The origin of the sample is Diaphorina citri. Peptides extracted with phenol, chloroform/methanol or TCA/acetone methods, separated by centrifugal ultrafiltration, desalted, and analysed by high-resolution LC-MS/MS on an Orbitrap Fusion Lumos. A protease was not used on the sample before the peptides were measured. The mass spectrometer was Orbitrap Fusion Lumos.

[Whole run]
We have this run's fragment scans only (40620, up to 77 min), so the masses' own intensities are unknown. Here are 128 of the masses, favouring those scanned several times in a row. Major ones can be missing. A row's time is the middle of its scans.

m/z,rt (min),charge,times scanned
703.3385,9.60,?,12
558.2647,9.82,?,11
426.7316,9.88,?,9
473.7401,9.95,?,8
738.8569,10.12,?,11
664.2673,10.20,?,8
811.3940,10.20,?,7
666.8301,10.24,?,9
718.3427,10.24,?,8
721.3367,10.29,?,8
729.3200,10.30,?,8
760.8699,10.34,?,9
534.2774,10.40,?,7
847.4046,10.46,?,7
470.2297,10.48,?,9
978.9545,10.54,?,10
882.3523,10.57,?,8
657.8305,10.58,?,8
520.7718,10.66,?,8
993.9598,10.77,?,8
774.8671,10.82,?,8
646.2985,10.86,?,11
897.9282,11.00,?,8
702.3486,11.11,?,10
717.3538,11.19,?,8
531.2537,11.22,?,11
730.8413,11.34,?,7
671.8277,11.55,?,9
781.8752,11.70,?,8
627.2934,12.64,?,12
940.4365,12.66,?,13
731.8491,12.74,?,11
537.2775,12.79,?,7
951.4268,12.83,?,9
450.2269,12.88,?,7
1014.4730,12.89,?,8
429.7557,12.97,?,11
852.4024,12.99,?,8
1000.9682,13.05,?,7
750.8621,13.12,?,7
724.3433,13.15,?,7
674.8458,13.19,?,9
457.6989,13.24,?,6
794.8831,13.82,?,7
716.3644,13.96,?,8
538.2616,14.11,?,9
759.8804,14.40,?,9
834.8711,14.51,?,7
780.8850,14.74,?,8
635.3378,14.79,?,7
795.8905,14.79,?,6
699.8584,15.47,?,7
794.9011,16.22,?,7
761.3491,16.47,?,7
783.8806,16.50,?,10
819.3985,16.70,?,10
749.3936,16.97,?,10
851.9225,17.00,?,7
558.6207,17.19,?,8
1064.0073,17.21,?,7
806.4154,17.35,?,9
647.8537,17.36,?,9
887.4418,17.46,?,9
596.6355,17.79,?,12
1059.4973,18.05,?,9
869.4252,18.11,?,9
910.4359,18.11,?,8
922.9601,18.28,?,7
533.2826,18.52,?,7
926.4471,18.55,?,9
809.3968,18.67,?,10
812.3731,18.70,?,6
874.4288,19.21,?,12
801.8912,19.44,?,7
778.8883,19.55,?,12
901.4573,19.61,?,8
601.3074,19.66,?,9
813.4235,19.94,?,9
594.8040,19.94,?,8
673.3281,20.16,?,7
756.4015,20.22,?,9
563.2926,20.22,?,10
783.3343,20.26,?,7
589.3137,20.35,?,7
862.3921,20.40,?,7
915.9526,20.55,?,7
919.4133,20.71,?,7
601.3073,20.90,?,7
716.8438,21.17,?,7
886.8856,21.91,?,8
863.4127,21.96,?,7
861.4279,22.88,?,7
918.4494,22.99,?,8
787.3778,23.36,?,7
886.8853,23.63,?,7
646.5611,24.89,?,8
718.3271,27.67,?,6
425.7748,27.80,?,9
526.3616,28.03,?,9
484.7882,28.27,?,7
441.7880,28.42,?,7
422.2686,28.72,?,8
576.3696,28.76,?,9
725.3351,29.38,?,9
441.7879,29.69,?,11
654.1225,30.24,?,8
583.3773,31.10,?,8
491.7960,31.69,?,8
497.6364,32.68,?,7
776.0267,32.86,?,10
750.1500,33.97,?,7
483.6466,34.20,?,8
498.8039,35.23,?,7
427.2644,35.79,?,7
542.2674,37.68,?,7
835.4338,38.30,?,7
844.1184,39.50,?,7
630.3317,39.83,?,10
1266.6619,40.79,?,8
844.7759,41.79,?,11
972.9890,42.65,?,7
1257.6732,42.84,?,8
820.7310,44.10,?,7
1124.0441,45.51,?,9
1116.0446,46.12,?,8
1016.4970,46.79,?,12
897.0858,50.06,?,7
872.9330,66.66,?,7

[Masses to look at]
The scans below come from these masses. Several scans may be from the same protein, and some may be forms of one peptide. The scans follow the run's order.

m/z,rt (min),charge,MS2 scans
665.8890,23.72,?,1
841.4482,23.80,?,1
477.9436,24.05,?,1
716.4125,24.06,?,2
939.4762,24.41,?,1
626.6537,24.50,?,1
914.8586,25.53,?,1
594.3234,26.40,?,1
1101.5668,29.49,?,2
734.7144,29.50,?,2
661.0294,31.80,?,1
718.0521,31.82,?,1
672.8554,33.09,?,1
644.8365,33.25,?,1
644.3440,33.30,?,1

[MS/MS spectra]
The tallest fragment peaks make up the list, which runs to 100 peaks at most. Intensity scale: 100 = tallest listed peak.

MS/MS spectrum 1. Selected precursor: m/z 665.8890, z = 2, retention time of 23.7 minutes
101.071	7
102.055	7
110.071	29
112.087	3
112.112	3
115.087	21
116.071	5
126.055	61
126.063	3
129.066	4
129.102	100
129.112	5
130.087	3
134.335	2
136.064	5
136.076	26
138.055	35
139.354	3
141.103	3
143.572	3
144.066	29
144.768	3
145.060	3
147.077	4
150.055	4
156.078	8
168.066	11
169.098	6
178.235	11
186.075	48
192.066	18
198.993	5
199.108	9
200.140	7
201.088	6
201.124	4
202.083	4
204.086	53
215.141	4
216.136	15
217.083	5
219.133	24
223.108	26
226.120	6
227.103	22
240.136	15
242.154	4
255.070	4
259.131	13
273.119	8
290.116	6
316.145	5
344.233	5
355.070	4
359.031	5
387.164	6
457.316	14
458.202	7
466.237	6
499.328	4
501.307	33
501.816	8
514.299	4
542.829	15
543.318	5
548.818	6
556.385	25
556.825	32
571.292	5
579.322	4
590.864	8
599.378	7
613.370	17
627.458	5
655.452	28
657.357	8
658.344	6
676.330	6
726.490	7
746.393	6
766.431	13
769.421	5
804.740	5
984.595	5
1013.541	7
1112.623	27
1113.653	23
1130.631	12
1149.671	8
Fragment ions: 556.825 b11 2+ | 655.452 b6 | 556.385 b5 | 219.133 y2 | 613.370 b12 2+ | 216.136 b2 | 457.316 b4 | 199.108 b2-NH3 | 726.490 b7 | 101.071 immonium Q | 676.330 y7 | 984.595 b10 | 344.233 b3 | 627.458 a6 | 201.124 y2-H2O
Rank 1: SKKIVVANSGQLS
Conf.: very strong, 99%
From: Peptidyl-prolyl cis-trans isomerase (LOC108252712, A0A1S4EES3)

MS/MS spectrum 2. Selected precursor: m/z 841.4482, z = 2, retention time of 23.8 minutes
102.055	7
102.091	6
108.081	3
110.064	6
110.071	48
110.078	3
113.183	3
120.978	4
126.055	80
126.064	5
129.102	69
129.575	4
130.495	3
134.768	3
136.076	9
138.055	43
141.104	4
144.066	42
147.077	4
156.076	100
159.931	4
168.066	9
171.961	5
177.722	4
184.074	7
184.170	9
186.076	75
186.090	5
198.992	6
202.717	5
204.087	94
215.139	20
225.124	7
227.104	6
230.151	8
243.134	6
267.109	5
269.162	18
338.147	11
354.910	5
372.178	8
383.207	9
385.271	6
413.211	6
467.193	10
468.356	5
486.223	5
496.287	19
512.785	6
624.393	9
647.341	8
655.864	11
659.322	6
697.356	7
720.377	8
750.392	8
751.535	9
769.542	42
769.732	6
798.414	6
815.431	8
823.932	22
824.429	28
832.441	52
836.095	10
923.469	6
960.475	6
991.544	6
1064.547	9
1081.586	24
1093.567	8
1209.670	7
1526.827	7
Fragment ions: 156.076 y1 | 832.441 p-H2O 2+ | 110.071 immonium H | 1081.586 y9 | 215.139 a2 | 496.287 y4 | 269.162 y2 | 655.864 y11 2+ | 383.207 y3 | 1064.547 y9-NH3 | 624.393 y5 | 647.341 y11-NH3 2+ | 720.377 y12 2+ | 372.178 b3 | 102.055 a1 | 1209.670 y10 | 225.124 b2-H2O | 1526.827 b13 | 697.356 b6-H2O | 243.134 b2
Rank 1: ELETKNNQTKLNLH
Conf.: very strong, 99%
From: Dihydropteridine reductase (LOC103508335, A0A3Q0IR64)

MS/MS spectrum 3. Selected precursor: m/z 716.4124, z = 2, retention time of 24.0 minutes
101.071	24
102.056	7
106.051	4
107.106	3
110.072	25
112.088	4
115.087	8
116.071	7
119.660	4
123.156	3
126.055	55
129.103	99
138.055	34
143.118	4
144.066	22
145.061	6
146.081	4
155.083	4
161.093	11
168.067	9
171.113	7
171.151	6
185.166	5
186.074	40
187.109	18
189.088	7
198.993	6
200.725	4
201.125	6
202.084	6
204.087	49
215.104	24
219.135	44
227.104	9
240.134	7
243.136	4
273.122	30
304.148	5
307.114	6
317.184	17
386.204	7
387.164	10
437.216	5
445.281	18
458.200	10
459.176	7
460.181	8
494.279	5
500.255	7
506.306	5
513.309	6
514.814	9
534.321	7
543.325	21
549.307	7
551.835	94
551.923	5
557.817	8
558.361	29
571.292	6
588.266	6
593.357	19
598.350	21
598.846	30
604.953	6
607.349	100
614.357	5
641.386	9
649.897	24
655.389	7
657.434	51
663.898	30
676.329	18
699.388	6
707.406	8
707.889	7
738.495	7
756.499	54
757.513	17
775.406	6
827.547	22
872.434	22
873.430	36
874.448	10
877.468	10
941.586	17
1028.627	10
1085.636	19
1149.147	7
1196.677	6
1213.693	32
Compared with scan 1, this peptide measures about 101.05 Da heavier. Shared peaks include that scan's y2 and y7. Shifted by that mass: that scan's b2 to 317.184 (b3 here), b3 to 445.281 (b4 here), b4 to 558.361 (b5 here), b5 to 657.434 (b6 here), b6 to 756.499 (b7 here).
Fragment ions: 607.349 b12 2+ | 756.499 b7 | 657.434 b6 | 219.135 y2 | 1213.693 b12 | 273.122 int. ANS | 663.898 b13 2+ | 598.846 b12-NH3 2+ | 558.361 b5 | 101.071 immonium Q | 827.547 b8 | 543.325 b11 2+ | 598.350 b12-H2O 2+ | 1085.636 b11 | 445.281 b4 | 676.329 y7 | 941.586 b9 | 317.184 b3 | 161.093 a2 | 387.164 int. NSGQ | 1028.627 b10 | 514.814 b10 2+ | 707.406 p-H2O 2+ | 189.088 b2 | 386.204 y4-H2O | 707.889 p-NH3 2+ | 171.113 int. VA | 534.321 b11-H2O 2+ | 738.495 b7-H2O | 655.389 b13-NH3 2+ | 202.084 int. NS | 201.125 y2-H2O | 775.406 y8 | 1196.677 b12-NH3 | 588.266 y6-NH3 | 145.061 int. SG | 506.306 b10-NH3 2+ | 106.051 y1 | 143.118 int. VA-CO
Rank 1: TSKKIVVANSGQLS
Conf.: very strong, 99%
From: Peptidyl-prolyl cis-trans isomerase (LOC108252712, A0A1S4EES3)

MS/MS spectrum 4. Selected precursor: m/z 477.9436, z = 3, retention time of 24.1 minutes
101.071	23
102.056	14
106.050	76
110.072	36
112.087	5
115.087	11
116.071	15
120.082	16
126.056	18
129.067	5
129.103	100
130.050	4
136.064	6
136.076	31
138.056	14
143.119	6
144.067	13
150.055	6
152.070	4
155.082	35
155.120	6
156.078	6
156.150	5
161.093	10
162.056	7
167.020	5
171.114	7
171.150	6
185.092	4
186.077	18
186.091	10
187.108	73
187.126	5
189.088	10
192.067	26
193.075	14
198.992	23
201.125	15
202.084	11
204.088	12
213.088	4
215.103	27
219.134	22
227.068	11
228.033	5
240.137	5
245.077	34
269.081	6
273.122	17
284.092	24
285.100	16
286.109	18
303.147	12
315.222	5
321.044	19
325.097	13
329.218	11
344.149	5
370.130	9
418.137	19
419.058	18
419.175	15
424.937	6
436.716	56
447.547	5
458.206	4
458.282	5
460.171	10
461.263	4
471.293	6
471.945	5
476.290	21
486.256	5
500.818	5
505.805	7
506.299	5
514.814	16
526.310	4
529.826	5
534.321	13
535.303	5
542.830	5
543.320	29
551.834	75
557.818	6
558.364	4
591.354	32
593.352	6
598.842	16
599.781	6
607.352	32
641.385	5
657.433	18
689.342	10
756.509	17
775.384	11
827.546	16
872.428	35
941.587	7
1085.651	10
Same neutral mass as scan 3, at another charge and at about the same time. The peaks in common include scan 3's b8, b9, b10 2+, b11, b11 2+, b12 2+, y1 and y2.
Fragment ions: 106.050 y1 | 607.352 b12 2+ | 543.320 b11 2+ | 101.071 immonium Q | 219.134 y2 | 657.433 b6 | 273.122 int. ANS | 756.509 b7 | 598.842 b12-NH3 2+ | 827.546 b8 | 514.814 b10 2+ | 201.125 y2-H2O | 534.321 b11-H2O 2+ | 775.384 y8 | 329.218 b6 2+ | 1085.651 b11 | 161.093 a2 | 189.088 b2 | 505.805 b10-H2O 2+ | 941.587 b9 | 471.293 b9 2+ | 506.299 b10-NH3 2+ | 471.945 p-H2O 3+ | 558.364 b5
Rank 1: TSKKIVVANSGQLS
Conf.: very strong, 99%
From: Peptidyl-prolyl cis-trans isomerase (LOC108252712, A0A1S4EES3)

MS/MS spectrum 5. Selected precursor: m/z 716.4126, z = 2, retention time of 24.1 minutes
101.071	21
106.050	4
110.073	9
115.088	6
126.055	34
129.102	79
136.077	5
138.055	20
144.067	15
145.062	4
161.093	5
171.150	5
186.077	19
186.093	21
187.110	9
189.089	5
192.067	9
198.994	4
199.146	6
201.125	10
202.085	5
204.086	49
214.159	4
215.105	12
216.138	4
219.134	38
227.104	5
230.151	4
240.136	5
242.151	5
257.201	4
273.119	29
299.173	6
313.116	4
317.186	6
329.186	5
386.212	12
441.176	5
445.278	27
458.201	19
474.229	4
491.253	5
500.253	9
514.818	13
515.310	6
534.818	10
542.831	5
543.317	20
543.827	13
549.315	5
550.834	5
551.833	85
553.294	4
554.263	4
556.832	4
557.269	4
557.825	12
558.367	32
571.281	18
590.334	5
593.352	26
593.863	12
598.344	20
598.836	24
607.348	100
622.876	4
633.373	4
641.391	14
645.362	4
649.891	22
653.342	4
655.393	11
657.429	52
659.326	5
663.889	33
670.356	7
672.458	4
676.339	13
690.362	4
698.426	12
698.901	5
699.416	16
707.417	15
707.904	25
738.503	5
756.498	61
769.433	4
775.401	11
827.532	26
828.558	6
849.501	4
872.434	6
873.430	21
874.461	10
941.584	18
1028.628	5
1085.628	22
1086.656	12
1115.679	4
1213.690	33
Same precursor as scan 3 and at about the same time. Recurring here: that scan's b11 2+, b12, b12 2+, b13 2+, y1, y2, y7 and y8.
Fragment ions: 607.348 b12 2+ | 756.498 b7 | 657.429 b6 | 219.134 y2 | 1213.690 b12 | 663.889 b13 2+ | 558.367 b5 | 273.119 int. ANS | 445.278 b4 | 827.532 b8 | 707.904 p-NH3 2+ | 598.836 b12-NH3 2+ | 1085.628 b11 | 101.071 immonium Q | 598.344 b12-H2O 2+ | 543.317 b11 2+ | 941.584 b9 | 707.417 p-H2O 2+ | 514.818 b10 2+ | 676.339 y7 | 775.401 y8 | 201.125 y2-H2O | 874.461 y9 | 299.173 b3-H2O | 317.186 b3 | 199.146 int. VV | 329.186 y3-H2O | 171.150 int. VV-CO | 189.089 b2 | 1028.628 b10 | 242.151 int. QL | 549.315 y11-H2O 2+ | 491.253 y5 | 161.093 a2 | 106.050 y1 | 145.062 int. SG
Rank 1: TSKKIVVANSGQLS
Conf.: very strong, 99%
From: Peptidyl-prolyl cis-trans isomerase (LOC108252712, A0A1S4EES3)

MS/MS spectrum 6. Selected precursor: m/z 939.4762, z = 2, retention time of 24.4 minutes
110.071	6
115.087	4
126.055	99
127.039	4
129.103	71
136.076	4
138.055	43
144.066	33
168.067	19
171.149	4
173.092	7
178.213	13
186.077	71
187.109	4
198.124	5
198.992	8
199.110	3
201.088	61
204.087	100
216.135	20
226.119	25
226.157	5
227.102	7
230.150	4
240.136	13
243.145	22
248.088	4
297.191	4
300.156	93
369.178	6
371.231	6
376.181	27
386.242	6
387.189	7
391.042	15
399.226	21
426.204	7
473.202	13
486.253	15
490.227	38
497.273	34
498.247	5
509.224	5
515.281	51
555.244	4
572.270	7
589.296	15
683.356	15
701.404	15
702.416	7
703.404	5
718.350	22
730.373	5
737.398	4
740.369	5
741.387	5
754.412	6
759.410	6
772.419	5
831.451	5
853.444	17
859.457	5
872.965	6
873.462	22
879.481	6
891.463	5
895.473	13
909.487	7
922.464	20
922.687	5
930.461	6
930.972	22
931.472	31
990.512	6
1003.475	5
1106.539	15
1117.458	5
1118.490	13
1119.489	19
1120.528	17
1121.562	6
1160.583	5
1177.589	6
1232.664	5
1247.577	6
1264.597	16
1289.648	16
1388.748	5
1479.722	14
Fragment ions: 300.156 b3 | 201.088 b2 | 490.227 y4 | 931.472 p-NH3 2+ M+1 | 376.181 y3 | 718.350 y6 | 930.972 p-NH3 2+ | 399.226 b4 | 1289.648 b13 | 1264.597 y12 | 486.253 b5 | 1106.539 y10 | 589.296 y5 | 1479.722 y14 | 473.202 y4-NH3 | 572.270 y5-NH3 | 173.092 a2 | 872.965 b17 2+ | 1177.589 y11 | 930.461 p-H2O 2+ | 371.231 a4 | 1247.577 y12-NH3 | 754.412 b8-H2O | 772.419 b8 | 859.457 b9 | 1388.748 b14 | 740.369 y14 2+ | 248.088 y2
Rank 1: AEVVSKSASSTLEVNKND
Conf.: very strong, 99%
From: DNA-directed RNA polymerase II subunit RPB1-like (LOC103520562, A0A1S3DKT0)

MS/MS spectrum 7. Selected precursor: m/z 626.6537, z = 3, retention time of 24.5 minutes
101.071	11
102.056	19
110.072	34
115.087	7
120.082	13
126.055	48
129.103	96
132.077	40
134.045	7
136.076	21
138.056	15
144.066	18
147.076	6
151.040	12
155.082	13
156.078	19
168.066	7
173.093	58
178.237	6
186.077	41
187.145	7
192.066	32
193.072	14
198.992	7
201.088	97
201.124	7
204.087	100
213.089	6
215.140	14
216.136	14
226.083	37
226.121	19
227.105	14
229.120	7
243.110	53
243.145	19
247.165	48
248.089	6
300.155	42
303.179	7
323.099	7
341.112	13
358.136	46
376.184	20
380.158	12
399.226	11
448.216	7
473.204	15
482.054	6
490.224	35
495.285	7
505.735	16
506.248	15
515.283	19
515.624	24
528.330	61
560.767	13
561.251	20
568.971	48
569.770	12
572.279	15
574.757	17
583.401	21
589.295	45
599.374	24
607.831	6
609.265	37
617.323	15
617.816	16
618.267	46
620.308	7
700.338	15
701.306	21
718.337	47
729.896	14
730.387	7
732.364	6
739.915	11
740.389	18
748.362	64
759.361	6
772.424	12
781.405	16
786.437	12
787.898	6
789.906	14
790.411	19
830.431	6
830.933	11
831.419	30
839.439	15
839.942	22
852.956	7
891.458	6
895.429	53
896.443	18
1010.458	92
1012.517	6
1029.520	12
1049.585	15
The same neutral mass as scan 6, in a different charge state and at about the same time. The peaks in common include scan 6's b3, b4, b8, y2, y3, y4, y5 and y6.
Fragment ions: 201.088 b2 | 173.093 a2 | 718.337 y6 | 589.295 y5 | 300.155 b3 | 490.224 y4 | 831.419 y7 | 839.942 y16 2+ M+1 | 701.306 y6-NH3 | 376.184 y3 | 102.056 immonium E | 790.411 y15 2+ M+1 | 473.204 y4-NH3 | 839.439 y16 2+ | 789.906 y15 2+ | 1029.520 b11-H2O | 772.424 b8 | 399.226 b4 | 830.933 y16-NH3 2+ | 134.045 y1 | 830.431 y16-H2O 2+ | 248.089 y2
Rank 1: AEVVSKSASSTLEVNKND
Conf.: very strong, 99%
From: DNA-directed RNA polymerase II subunit RPB1-like (LOC103520562, A0A1S3DKT0)

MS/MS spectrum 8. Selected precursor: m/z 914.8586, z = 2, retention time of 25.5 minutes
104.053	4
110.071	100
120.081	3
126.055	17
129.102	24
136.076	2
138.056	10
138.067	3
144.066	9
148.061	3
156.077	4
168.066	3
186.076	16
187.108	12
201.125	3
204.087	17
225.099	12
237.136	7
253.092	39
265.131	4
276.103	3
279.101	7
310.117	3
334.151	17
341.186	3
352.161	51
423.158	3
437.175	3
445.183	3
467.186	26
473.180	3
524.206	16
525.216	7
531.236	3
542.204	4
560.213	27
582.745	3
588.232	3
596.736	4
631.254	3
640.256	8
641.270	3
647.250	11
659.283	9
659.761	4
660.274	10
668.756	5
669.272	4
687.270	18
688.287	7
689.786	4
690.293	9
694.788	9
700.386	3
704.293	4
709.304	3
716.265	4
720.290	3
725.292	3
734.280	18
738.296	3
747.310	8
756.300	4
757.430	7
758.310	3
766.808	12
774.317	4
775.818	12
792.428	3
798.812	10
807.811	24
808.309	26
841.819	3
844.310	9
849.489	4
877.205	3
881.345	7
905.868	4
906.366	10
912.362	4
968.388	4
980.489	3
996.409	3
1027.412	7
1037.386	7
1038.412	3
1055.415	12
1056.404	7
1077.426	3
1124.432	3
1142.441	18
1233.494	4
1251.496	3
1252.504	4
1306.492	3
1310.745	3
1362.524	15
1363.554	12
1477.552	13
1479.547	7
Fragment ions: 110.071 immonium H | 352.161 b3 | 253.092 int. HD | 560.213 y5 | 467.186 b4 | 808.309 y15 2+ M+1 | 807.811 y15 2+ | 687.270 b6 | 1142.441 y11 | 734.280 y7 | 334.151 b3-H2O | 524.206 b5 | 1362.524 y13 | 1477.552 y14 | 1055.415 y10 | 775.818 b15 2+ | 766.808 b15-H2O 2+ | 225.099 int. SH | 187.108 a2 | 647.250 y6 | 798.812 y15-H2O 2+ | 659.283 a6 | 694.788 b13-H2O 2+ | 747.310 b14 2+ | 881.345 y8 | 279.101 y2 | 237.136 int. VH | 1037.386 y10-H2O | 774.317 b7 | 669.272 b6-H2O | 968.388 y9 | 542.204 y5-H2O | 104.053 immonium M | 1252.504 b12-H2O M+1 | 905.868 p-H2O 2+ | 716.265 y7-H2O | 756.300 b7-H2O | 1251.496 b12-H2O | 1124.432 y11-H2O | 1077.426 b10-H2O | 738.296 b14-H2O 2+ | 310.117 int. HDG | 276.103 int. SGM | 148.061 y1 | 120.081 immonium F | 473.180 int. HDGY | 423.158 y4 | 582.745 b11-H2O 2+ | 136.076 immonium Y
Rank 1: DVHDGYSSSFSSHSGME
Conf.: very strong, 99%
From: Uncharacterized protein LOC103524398 (LOC103524398, A0A1S3DTJ3)

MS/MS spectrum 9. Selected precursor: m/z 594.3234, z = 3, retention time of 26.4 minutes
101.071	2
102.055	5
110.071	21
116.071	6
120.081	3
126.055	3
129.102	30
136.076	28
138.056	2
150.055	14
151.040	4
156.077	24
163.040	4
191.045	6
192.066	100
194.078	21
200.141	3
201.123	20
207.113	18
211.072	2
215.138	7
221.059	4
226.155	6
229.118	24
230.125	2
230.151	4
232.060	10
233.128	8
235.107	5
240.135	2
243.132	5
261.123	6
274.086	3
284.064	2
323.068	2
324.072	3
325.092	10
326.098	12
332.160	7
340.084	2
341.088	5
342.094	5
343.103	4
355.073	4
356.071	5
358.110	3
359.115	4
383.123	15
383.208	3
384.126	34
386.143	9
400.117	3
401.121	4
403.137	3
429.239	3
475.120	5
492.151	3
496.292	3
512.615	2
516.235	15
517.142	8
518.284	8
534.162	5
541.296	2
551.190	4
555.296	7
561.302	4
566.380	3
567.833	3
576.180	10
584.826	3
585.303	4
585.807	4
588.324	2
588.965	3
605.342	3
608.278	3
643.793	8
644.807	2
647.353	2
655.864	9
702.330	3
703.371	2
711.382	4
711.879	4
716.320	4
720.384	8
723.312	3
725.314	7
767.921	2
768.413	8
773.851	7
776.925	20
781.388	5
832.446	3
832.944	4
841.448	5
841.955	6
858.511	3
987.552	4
Compared with scan 2, this peptide measures about 99.07 Da heavier. Recurring here: that scan's y1, y3, y4, y11 2+ and y12 2+.
Fragment ions: 156.077 y1 | 229.118 b2 | 110.071 immonium H | 776.925 y13 2+ | 201.123 a2 | 655.864 y11 2+ | 720.384 y12 2+ | 518.284 y13 3+ | 768.413 y13-NH3 2+ | 841.955 y14 2+ M+1 | 841.448 y14 2+ | 102.055 immonium E | 832.944 y14-NH3 2+ | 711.382 y12-H2O 2+ | 711.879 y12-NH3 2+ | 561.302 y14 3+ | 832.446 y14-H2O 2+ | 605.342 y10 2+ | 496.292 y4 | 383.208 y3 | 240.135 y4-NH3 2+ | 101.071 immonium Q | 647.353 y11-NH3 2+ | 767.921 y13-H2O 2+ | 588.324 p-H2O 3+ | 541.296 y9 2+
Rank 1: VELETKNNQTKLNLH
Conf.: very strong, 99%
From: Dihydropteridine reductase (LOC103508335, A0A3Q0IR64)

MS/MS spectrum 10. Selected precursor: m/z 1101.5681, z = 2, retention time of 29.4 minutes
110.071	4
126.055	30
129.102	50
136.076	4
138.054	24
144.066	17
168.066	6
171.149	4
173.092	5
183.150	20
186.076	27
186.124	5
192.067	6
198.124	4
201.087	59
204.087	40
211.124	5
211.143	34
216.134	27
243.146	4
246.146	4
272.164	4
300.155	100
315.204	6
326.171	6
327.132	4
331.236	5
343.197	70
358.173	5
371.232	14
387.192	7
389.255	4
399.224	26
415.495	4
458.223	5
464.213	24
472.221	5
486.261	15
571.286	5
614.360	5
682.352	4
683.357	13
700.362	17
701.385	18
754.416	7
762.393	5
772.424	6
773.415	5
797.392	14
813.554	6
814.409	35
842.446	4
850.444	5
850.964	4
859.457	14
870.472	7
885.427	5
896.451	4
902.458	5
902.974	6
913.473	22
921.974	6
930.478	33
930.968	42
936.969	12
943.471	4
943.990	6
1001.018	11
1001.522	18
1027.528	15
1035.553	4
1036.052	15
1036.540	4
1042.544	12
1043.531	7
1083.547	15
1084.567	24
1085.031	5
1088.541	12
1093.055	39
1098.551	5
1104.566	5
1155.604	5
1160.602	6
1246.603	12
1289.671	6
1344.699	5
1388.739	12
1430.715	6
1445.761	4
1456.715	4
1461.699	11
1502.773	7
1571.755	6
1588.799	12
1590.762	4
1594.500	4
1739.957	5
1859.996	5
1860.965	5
Relative to scan 7, this peptide measures about 324.18 Da heavier. The peaks in common include that scan's b2, b3, b4 and b8. Shifted by that mass: scan 7's y1 to 458.223 (y4 here), y3 to 700.362 (y6 here), y4 to 814.409 (y7 here), y5 to 913.473 (y8 here), y7 to 1155.604 (y10 here).
Fragment ions: 300.155 b3 | 343.197 y3 | 201.087 b2 | 1093.055 p-NH3 2+ | 814.409 y7 | 211.143 int. PL | 930.478 b18 2+ | 216.134 int. SK | 399.224 b4 | 913.473 y8 | 183.150 int. PL-CO | 701.385 b7 | 1001.522 y19 2+ | 700.362 y6 | 486.261 b5 | 797.392 y7-NH3 | 371.232 a4 | 859.457 b9 | 1588.799 y15 | 1388.739 b14 | 1502.773 b15 | 754.416 b8-H2O | 1430.715 y13 | 1289.671 b13 | 1160.602 b12 | 921.974 b18-NH3 2+ | 315.204 int. VSK | 772.424 b8 | 326.171 y3-NH3 | 1571.755 y15-NH3 | 614.360 b6 | 458.223 y4 | 173.092 a2 | 850.444 y16-NH3 2+ | 902.458 y17 2+ | 1155.604 y10 | 358.173 int. KND | 246.146 y2 | 943.471 y18-NH3 2+ | 682.352 y6-H2O | 198.124 int. SK-H2O | 1035.553 b20 2+ | 896.451 y8-NH3 | 243.146 int. NK | 272.164 a3 | 327.132 int. NDP
Rank 1: AEVVSKSASSTLEVNKNDPLN
Conf.: very strong, 99%
From: DNA-directed RNA polymerase II subunit RPB1-like (LOC103520562, A0A1S3DKT0)

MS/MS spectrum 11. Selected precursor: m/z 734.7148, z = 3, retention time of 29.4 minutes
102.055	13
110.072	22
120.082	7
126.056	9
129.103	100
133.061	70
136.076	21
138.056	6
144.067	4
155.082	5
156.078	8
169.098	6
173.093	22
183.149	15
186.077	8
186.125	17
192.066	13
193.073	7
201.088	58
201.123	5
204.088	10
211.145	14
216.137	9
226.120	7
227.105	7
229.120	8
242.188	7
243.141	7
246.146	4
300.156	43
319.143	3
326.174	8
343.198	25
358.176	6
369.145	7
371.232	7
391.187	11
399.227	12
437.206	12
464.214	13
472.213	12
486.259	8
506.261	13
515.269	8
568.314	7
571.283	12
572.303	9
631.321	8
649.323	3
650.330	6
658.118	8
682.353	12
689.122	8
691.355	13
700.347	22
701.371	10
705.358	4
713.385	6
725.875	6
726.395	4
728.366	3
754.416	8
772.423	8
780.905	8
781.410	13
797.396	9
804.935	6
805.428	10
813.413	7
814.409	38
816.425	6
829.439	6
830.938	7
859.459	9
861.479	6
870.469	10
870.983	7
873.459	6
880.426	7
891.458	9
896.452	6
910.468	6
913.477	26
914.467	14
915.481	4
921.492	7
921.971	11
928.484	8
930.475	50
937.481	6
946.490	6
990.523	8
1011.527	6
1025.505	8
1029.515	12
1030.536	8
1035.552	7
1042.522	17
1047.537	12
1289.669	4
Same neutral mass as scan 10, in a different charge state and at about the same time. The peaks in common include scan 10's b9, b13, b18 2+, b20 2+, y2, y3, y7 and y8.
Fragment ions: 133.061 y1 | 201.088 b2 | 930.475 b18 2+ | 300.156 b3 | 814.409 y7 | 913.477 y8 | 343.198 y3 | 173.093 a2 | 1042.522 y9 | 183.149 int. PL-CO | 211.145 int. PL | 102.055 immonium E | 399.227 b4 | 1047.537 b11 | 682.353 y6-H2O | 1029.515 b11-H2O | 921.971 b18-NH3 2+ | 572.303 b12-NH3 2+ | 859.459 b9 | 216.137 int. SK | 515.269 b11-H2O 2+ | 928.484 b10-H2O | 1025.505 y9-NH3 | 772.423 b8 | 229.120 y2-NH3 | 486.259 b5 | 326.174 y3-NH3 | 754.416 b8-H2O | 371.232 a4 | 1035.552 b20 2+ | 896.452 y8-NH3 | 358.176 int. KND | 946.490 b10 | 246.146 y2 | 1289.669 b13
Rank 1: AEVVSKSASSTLEVNKNDPLN
Conf.: very strong, 99%
From: DNA-directed RNA polymerase II subunit RPB1-like (LOC103520562, A0A1S3DKT0)

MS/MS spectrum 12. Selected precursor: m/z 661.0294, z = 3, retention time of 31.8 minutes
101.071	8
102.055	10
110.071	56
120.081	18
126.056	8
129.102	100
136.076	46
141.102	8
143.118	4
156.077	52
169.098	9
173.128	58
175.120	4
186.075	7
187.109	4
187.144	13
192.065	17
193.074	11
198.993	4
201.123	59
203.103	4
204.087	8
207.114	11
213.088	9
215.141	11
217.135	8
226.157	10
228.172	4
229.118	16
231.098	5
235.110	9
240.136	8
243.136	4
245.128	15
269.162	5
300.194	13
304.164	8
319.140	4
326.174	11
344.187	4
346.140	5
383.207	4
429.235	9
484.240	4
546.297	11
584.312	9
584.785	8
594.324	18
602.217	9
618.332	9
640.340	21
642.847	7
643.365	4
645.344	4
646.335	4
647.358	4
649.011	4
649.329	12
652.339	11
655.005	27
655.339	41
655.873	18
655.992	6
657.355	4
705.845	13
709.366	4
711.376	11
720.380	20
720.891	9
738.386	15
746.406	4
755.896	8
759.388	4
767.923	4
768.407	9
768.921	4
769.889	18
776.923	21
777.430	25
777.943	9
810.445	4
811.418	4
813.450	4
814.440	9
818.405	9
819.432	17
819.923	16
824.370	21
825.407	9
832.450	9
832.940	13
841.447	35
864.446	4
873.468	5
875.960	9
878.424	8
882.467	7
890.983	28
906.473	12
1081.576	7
Against scan 9, this peptide measures about 200.12 Da heavier. The peaks in common include scan 9's y1, y3, y12 2+, y13 2+ and y14 2+. Shifted by that mass: that scan's b2 to 429.235 (b4 here).
Fragment ions: 201.123 b2 | 173.128 a2 | 110.071 immonium H | 156.077 y1 | 841.447 y14 2+ | 890.983 y15 2+ | 777.430 y13 2+ M+1 | 776.923 y13 2+ | 720.380 y12 2+ | 594.324 y15 3+ | 300.194 b3 | 832.940 y14-NH3 2+ | 711.376 y12-H2O 2+ | 102.055 immonium E | 832.450 y14-H2O 2+ | 768.407 y13-NH3 2+ | 429.235 b4 | 240.136 y4-NH3 2+ | 101.071 immonium Q | 1081.576 y9 | 882.467 y15-NH3 2+ | 269.162 y2 | 383.207 y3 | 647.358 y11-NH3 2+ | 767.923 y13-H2O 2+
Rank 1: SLVELETKNNQTKLNLH
Conf.: very strong, 99%
From: Dihydropteridine reductase (LOC103508335, A0A3Q0IR64)

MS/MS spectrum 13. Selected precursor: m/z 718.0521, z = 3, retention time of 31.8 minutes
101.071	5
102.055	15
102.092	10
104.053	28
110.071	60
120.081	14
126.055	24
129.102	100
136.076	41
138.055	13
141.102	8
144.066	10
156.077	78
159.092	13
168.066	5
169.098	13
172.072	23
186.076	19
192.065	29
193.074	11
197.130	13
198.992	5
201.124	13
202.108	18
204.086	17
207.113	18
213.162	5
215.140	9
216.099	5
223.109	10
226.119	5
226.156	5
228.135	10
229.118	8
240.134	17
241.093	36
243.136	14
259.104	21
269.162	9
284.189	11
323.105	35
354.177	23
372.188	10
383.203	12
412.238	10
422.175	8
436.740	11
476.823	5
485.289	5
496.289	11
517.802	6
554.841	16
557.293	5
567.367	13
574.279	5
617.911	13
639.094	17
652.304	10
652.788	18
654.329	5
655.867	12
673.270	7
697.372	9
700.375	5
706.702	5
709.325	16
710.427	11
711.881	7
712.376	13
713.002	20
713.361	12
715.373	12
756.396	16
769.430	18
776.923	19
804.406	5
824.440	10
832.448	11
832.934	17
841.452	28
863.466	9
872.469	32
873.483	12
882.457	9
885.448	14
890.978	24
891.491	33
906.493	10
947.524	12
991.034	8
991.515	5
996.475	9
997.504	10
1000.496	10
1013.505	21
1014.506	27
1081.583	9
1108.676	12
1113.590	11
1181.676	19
Against scan 12, the neutral mass is about 171.07 Da heavier. The peaks in common include scan 12's y1, y2, y3, y9, y13 2+, y14 2+ and y15 2+. Moved by the same mass: that scan's b2 to 372.188 (b4 here).
Fragment ions: 156.077 y1 | 110.071 immonium H | 241.093 b3-H2O | 841.452 y14 2+ | 890.978 y15 2+ | 354.177 b4-H2O | 172.072 b2 | 259.104 b3 | 776.923 y13 2+ | 832.934 y14-NH3 2+ | 240.134 y4-NH3 2+ | 102.055 immonium E | 712.376 p-NH3 3+ | 947.524 y16 2+ | 655.867 y11 2+ | 383.203 y3 | 832.448 y14-H2O 2+ | 496.289 y4 | 372.188 b4 | 1081.583 y9 | 882.457 y15-NH3 2+ | 269.162 y2 | 991.034 y17 2+ | 711.881 y12-NH3 2+ | 101.071 immonium Q
Rank 1: NGSLVELETKNNQTKLNLH
Conf.: very strong, 99%
From: Dihydropteridine reductase (LOC103508335, A0A3Q0IR64)

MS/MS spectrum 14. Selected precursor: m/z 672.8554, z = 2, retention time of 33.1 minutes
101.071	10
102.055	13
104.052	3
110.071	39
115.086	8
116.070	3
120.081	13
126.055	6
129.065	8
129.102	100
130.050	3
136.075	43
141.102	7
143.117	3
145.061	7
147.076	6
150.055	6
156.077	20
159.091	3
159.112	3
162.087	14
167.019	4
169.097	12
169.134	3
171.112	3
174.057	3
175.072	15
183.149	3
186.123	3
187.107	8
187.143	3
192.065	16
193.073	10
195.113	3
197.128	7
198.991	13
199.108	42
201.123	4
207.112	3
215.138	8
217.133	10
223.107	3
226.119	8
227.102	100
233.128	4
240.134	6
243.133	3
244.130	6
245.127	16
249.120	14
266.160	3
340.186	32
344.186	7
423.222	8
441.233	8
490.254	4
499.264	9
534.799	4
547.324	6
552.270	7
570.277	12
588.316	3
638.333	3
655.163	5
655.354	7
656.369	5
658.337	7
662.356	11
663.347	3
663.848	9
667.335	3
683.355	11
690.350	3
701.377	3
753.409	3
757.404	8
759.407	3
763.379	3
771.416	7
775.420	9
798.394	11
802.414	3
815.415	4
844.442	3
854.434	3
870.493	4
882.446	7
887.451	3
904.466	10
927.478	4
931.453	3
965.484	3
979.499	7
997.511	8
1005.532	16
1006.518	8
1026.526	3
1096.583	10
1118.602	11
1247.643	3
Fragment ions: 227.102 b2 | 199.108 a2 | 340.186 b3 | 1005.532 y10 | 162.087 y2 | 249.120 y3 | 102.055 immonium E | 570.277 b5 | 683.355 b6 | 662.356 y7 | 1118.602 y11 | 798.394 b7 | 1096.583 b10 | 904.466 y9 | 663.848 p-H2O 2+ | 499.264 b9 2+ | 775.420 y8 | 441.233 b4 | 423.222 b4-H2O | 997.511 b9 | 552.270 b5-H2O | 979.499 b9-H2O | 547.324 y6 | 490.254 b9-H2O 2+ | 887.451 y9-NH3 | 1247.643 y12
Rank 1: PELTELDKAVSSG-[Amidated]
Conf.: very strong, 99%
From: Nascent polypeptide-associated complex subunit alpha (LOC103517572, A0A3Q0JEI0)

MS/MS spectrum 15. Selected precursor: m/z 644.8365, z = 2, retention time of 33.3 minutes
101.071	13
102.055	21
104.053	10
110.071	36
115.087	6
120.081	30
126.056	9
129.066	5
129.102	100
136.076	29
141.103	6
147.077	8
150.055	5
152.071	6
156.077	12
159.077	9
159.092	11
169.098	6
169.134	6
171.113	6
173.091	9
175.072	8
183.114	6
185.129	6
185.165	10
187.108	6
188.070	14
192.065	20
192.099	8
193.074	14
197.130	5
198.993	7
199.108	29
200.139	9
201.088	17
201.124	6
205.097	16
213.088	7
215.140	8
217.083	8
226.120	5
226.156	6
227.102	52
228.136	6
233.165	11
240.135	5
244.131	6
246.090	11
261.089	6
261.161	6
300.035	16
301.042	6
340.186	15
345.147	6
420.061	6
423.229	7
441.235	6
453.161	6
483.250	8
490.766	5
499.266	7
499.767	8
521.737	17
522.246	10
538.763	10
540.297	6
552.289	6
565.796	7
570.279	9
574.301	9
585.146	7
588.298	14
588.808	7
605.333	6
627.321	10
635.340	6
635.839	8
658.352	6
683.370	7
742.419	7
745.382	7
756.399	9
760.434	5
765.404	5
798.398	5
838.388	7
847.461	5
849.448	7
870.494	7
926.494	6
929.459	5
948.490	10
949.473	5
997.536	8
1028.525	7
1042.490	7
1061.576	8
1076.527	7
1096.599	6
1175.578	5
Against scan 14, this peptide measures about 56.04 Da lighter. Shared peaks include that scan's b2, b3, b4, b5, b6, b7, b9 2+ and b10. Shifted by that mass: that scan's y10 to 949.473 (y9 here).
Fragment ions: 227.102 b2 | 199.108 a2 | 102.055 immonium E | 340.186 b3 | 588.298 y6-H2O | 570.279 b5 | 175.072 y2-H2O | 997.536 b9 | 499.767 b9 2+ M+1 | 635.839 p-H2O 2+ | 683.370 b6 | 423.229 b4-H2O | 499.266 b9 2+ | 926.494 b8 | 441.235 b4 | 540.297 b10-NH3 2+ | 1096.599 b10 | 798.398 b7 | 949.473 y9
Rank 1: PELTELDKAVSS
Conf.: very strong, 99%
From: Nascent polypeptide-associated complex subunit alpha (LOC103517572, A0A3Q0JEI0)

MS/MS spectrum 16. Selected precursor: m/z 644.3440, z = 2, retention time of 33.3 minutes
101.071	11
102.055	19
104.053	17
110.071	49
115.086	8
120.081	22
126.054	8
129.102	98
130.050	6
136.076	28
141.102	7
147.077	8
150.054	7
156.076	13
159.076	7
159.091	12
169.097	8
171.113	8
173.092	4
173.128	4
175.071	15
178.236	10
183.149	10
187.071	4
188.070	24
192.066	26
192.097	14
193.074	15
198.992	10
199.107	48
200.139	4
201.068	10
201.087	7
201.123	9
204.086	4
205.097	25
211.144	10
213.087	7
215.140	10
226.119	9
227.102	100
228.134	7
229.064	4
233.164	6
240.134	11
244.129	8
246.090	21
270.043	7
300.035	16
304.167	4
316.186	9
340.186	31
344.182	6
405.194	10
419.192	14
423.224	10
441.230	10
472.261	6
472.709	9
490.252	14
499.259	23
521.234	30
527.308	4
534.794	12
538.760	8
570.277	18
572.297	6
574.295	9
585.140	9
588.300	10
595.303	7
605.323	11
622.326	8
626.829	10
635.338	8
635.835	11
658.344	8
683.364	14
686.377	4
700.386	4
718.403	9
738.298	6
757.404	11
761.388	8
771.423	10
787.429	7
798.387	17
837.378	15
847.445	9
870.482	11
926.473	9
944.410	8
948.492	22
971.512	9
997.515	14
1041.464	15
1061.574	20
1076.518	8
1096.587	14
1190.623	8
Against scan 15, the neutral mass is about 0.98 Da lighter. Shared peaks include scan 15's b4, b5, b6, b7, b8, b9, b9 2+ and b10. Moved by the same mass: scan 15's y9 to 948.492.
Fragment ions: 227.102 b2 | 199.107 a2 | 340.186 b3 | 499.259 b9 2+ | 948.492 y9 | 1061.574 y10 | 102.055 immonium E | 570.277 b5 | 798.387 b7 | 1096.587 b10 | 490.252 b9-H2O 2+ | 192.097 y2 | 683.364 b6 | 997.515 b9 | 635.835 p-NH3 2+ | 605.323 y6 | 423.224 b4-H2O | 588.300 y6-NH3 | 441.230 b4 | 847.445 y8 | 926.473 b8 | 718.403 y7 | 1190.623 y11 | 635.338 p-H2O 2+ | 344.182 int. ELT | 700.386 y7-H2O
Rank 1: PELTELDKAVSS-[Amidated]
Conf.: very strong, 99%
From: Nascent polypeptide-associated complex subunit alpha (LOC103517572, A0A3Q0JEI0)

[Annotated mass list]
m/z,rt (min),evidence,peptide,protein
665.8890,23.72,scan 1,SKKIVVANSGQLS,Peptidyl-prolyl cis-trans isomerase (A0A1S4EES3)
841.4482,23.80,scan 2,ELETKNNQTKLNLH,Dihydropteridine reductase (A0A3Q0IR64)
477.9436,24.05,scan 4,TSKKIVVANSGQLS,Peptidyl-prolyl cis-trans isomerase (A0A1S4EES3)
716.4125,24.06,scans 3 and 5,TSKKIVVANSGQLS,Peptidyl-prolyl cis-trans isomerase (A0A1S4EES3)
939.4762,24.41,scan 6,AEVVSKSASSTLEVNKND,DNA-directed RNA polymerase II subunit RPB1-like (A0A1S3DKT0)
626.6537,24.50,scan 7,AEVVSKSASSTLEVNKND,DNA-directed RNA polymerase II subunit RPB1-like (A0A1S3DKT0)
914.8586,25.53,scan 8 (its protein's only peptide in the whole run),DVHDGYSSSFSSHSGME,Uncharacterized protein LOC103524398 (A0A1S3DTJ3) (rests on one peptide)
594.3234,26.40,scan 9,VELETKNNQTKLNLH,Dihydropteridine reductase (A0A3Q0IR64)
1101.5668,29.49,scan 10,AEVVSKSASSTLEVNKNDPLN,DNA-directed RNA polymerase II subunit RPB1-like (A0A1S3DKT0)
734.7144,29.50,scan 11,AEVVSKSASSTLEVNKNDPLN,DNA-directed RNA polymerase II subunit RPB1-like (A0A1S3DKT0)
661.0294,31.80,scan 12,SLVELETKNNQTKLNLH,Dihydropteridine reductase (A0A3Q0IR64)
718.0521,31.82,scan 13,NGSLVELETKNNQTKLNLH,Dihydropteridine reductase (A0A3Q0IR64)
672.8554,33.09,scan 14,PELTELDKAVSSG-[Amidated],Nascent polypeptide-associated complex subunit alpha (A0A3Q0JEI0)
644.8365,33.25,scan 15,PELTELDKAVSS,Nascent polypeptide-associated complex subunit alpha (A0A3Q0JEI0)
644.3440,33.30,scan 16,PELTELDKAVSS-[Amidated],Nascent polypeptide-associated complex subunit alpha (A0A3Q0JEI0)

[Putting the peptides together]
- Scans 1, 3, 4 and 5: 2 peptides of Peptidyl-prolyl cis-trans isomerase (LOC108252712, A0A1S4EES3). These scans cover residues 136-149 of its 149 residues.
- Scans 2, 9, 12 and 13: 4 peptides of Dihydropteridine reductase (LOC103508335, A0A3Q0IR64). These scans cover residues 134-152 of its 152 residues.
- Scans 6, 7, 10 and 11: 2 peptides of DNA-directed RNA polymerase II subunit RPB1-like (LOC103520562, A0A1S3DKT0). These scans cover residues 19-39 of its 152 residues.
- Scans 14, 15 and 16: 2 peptides of Nascent polypeptide-associated complex subunit alpha (LOC103517572, A0A3Q0JEI0). These scans cover residues 2-14 of its 169 residues.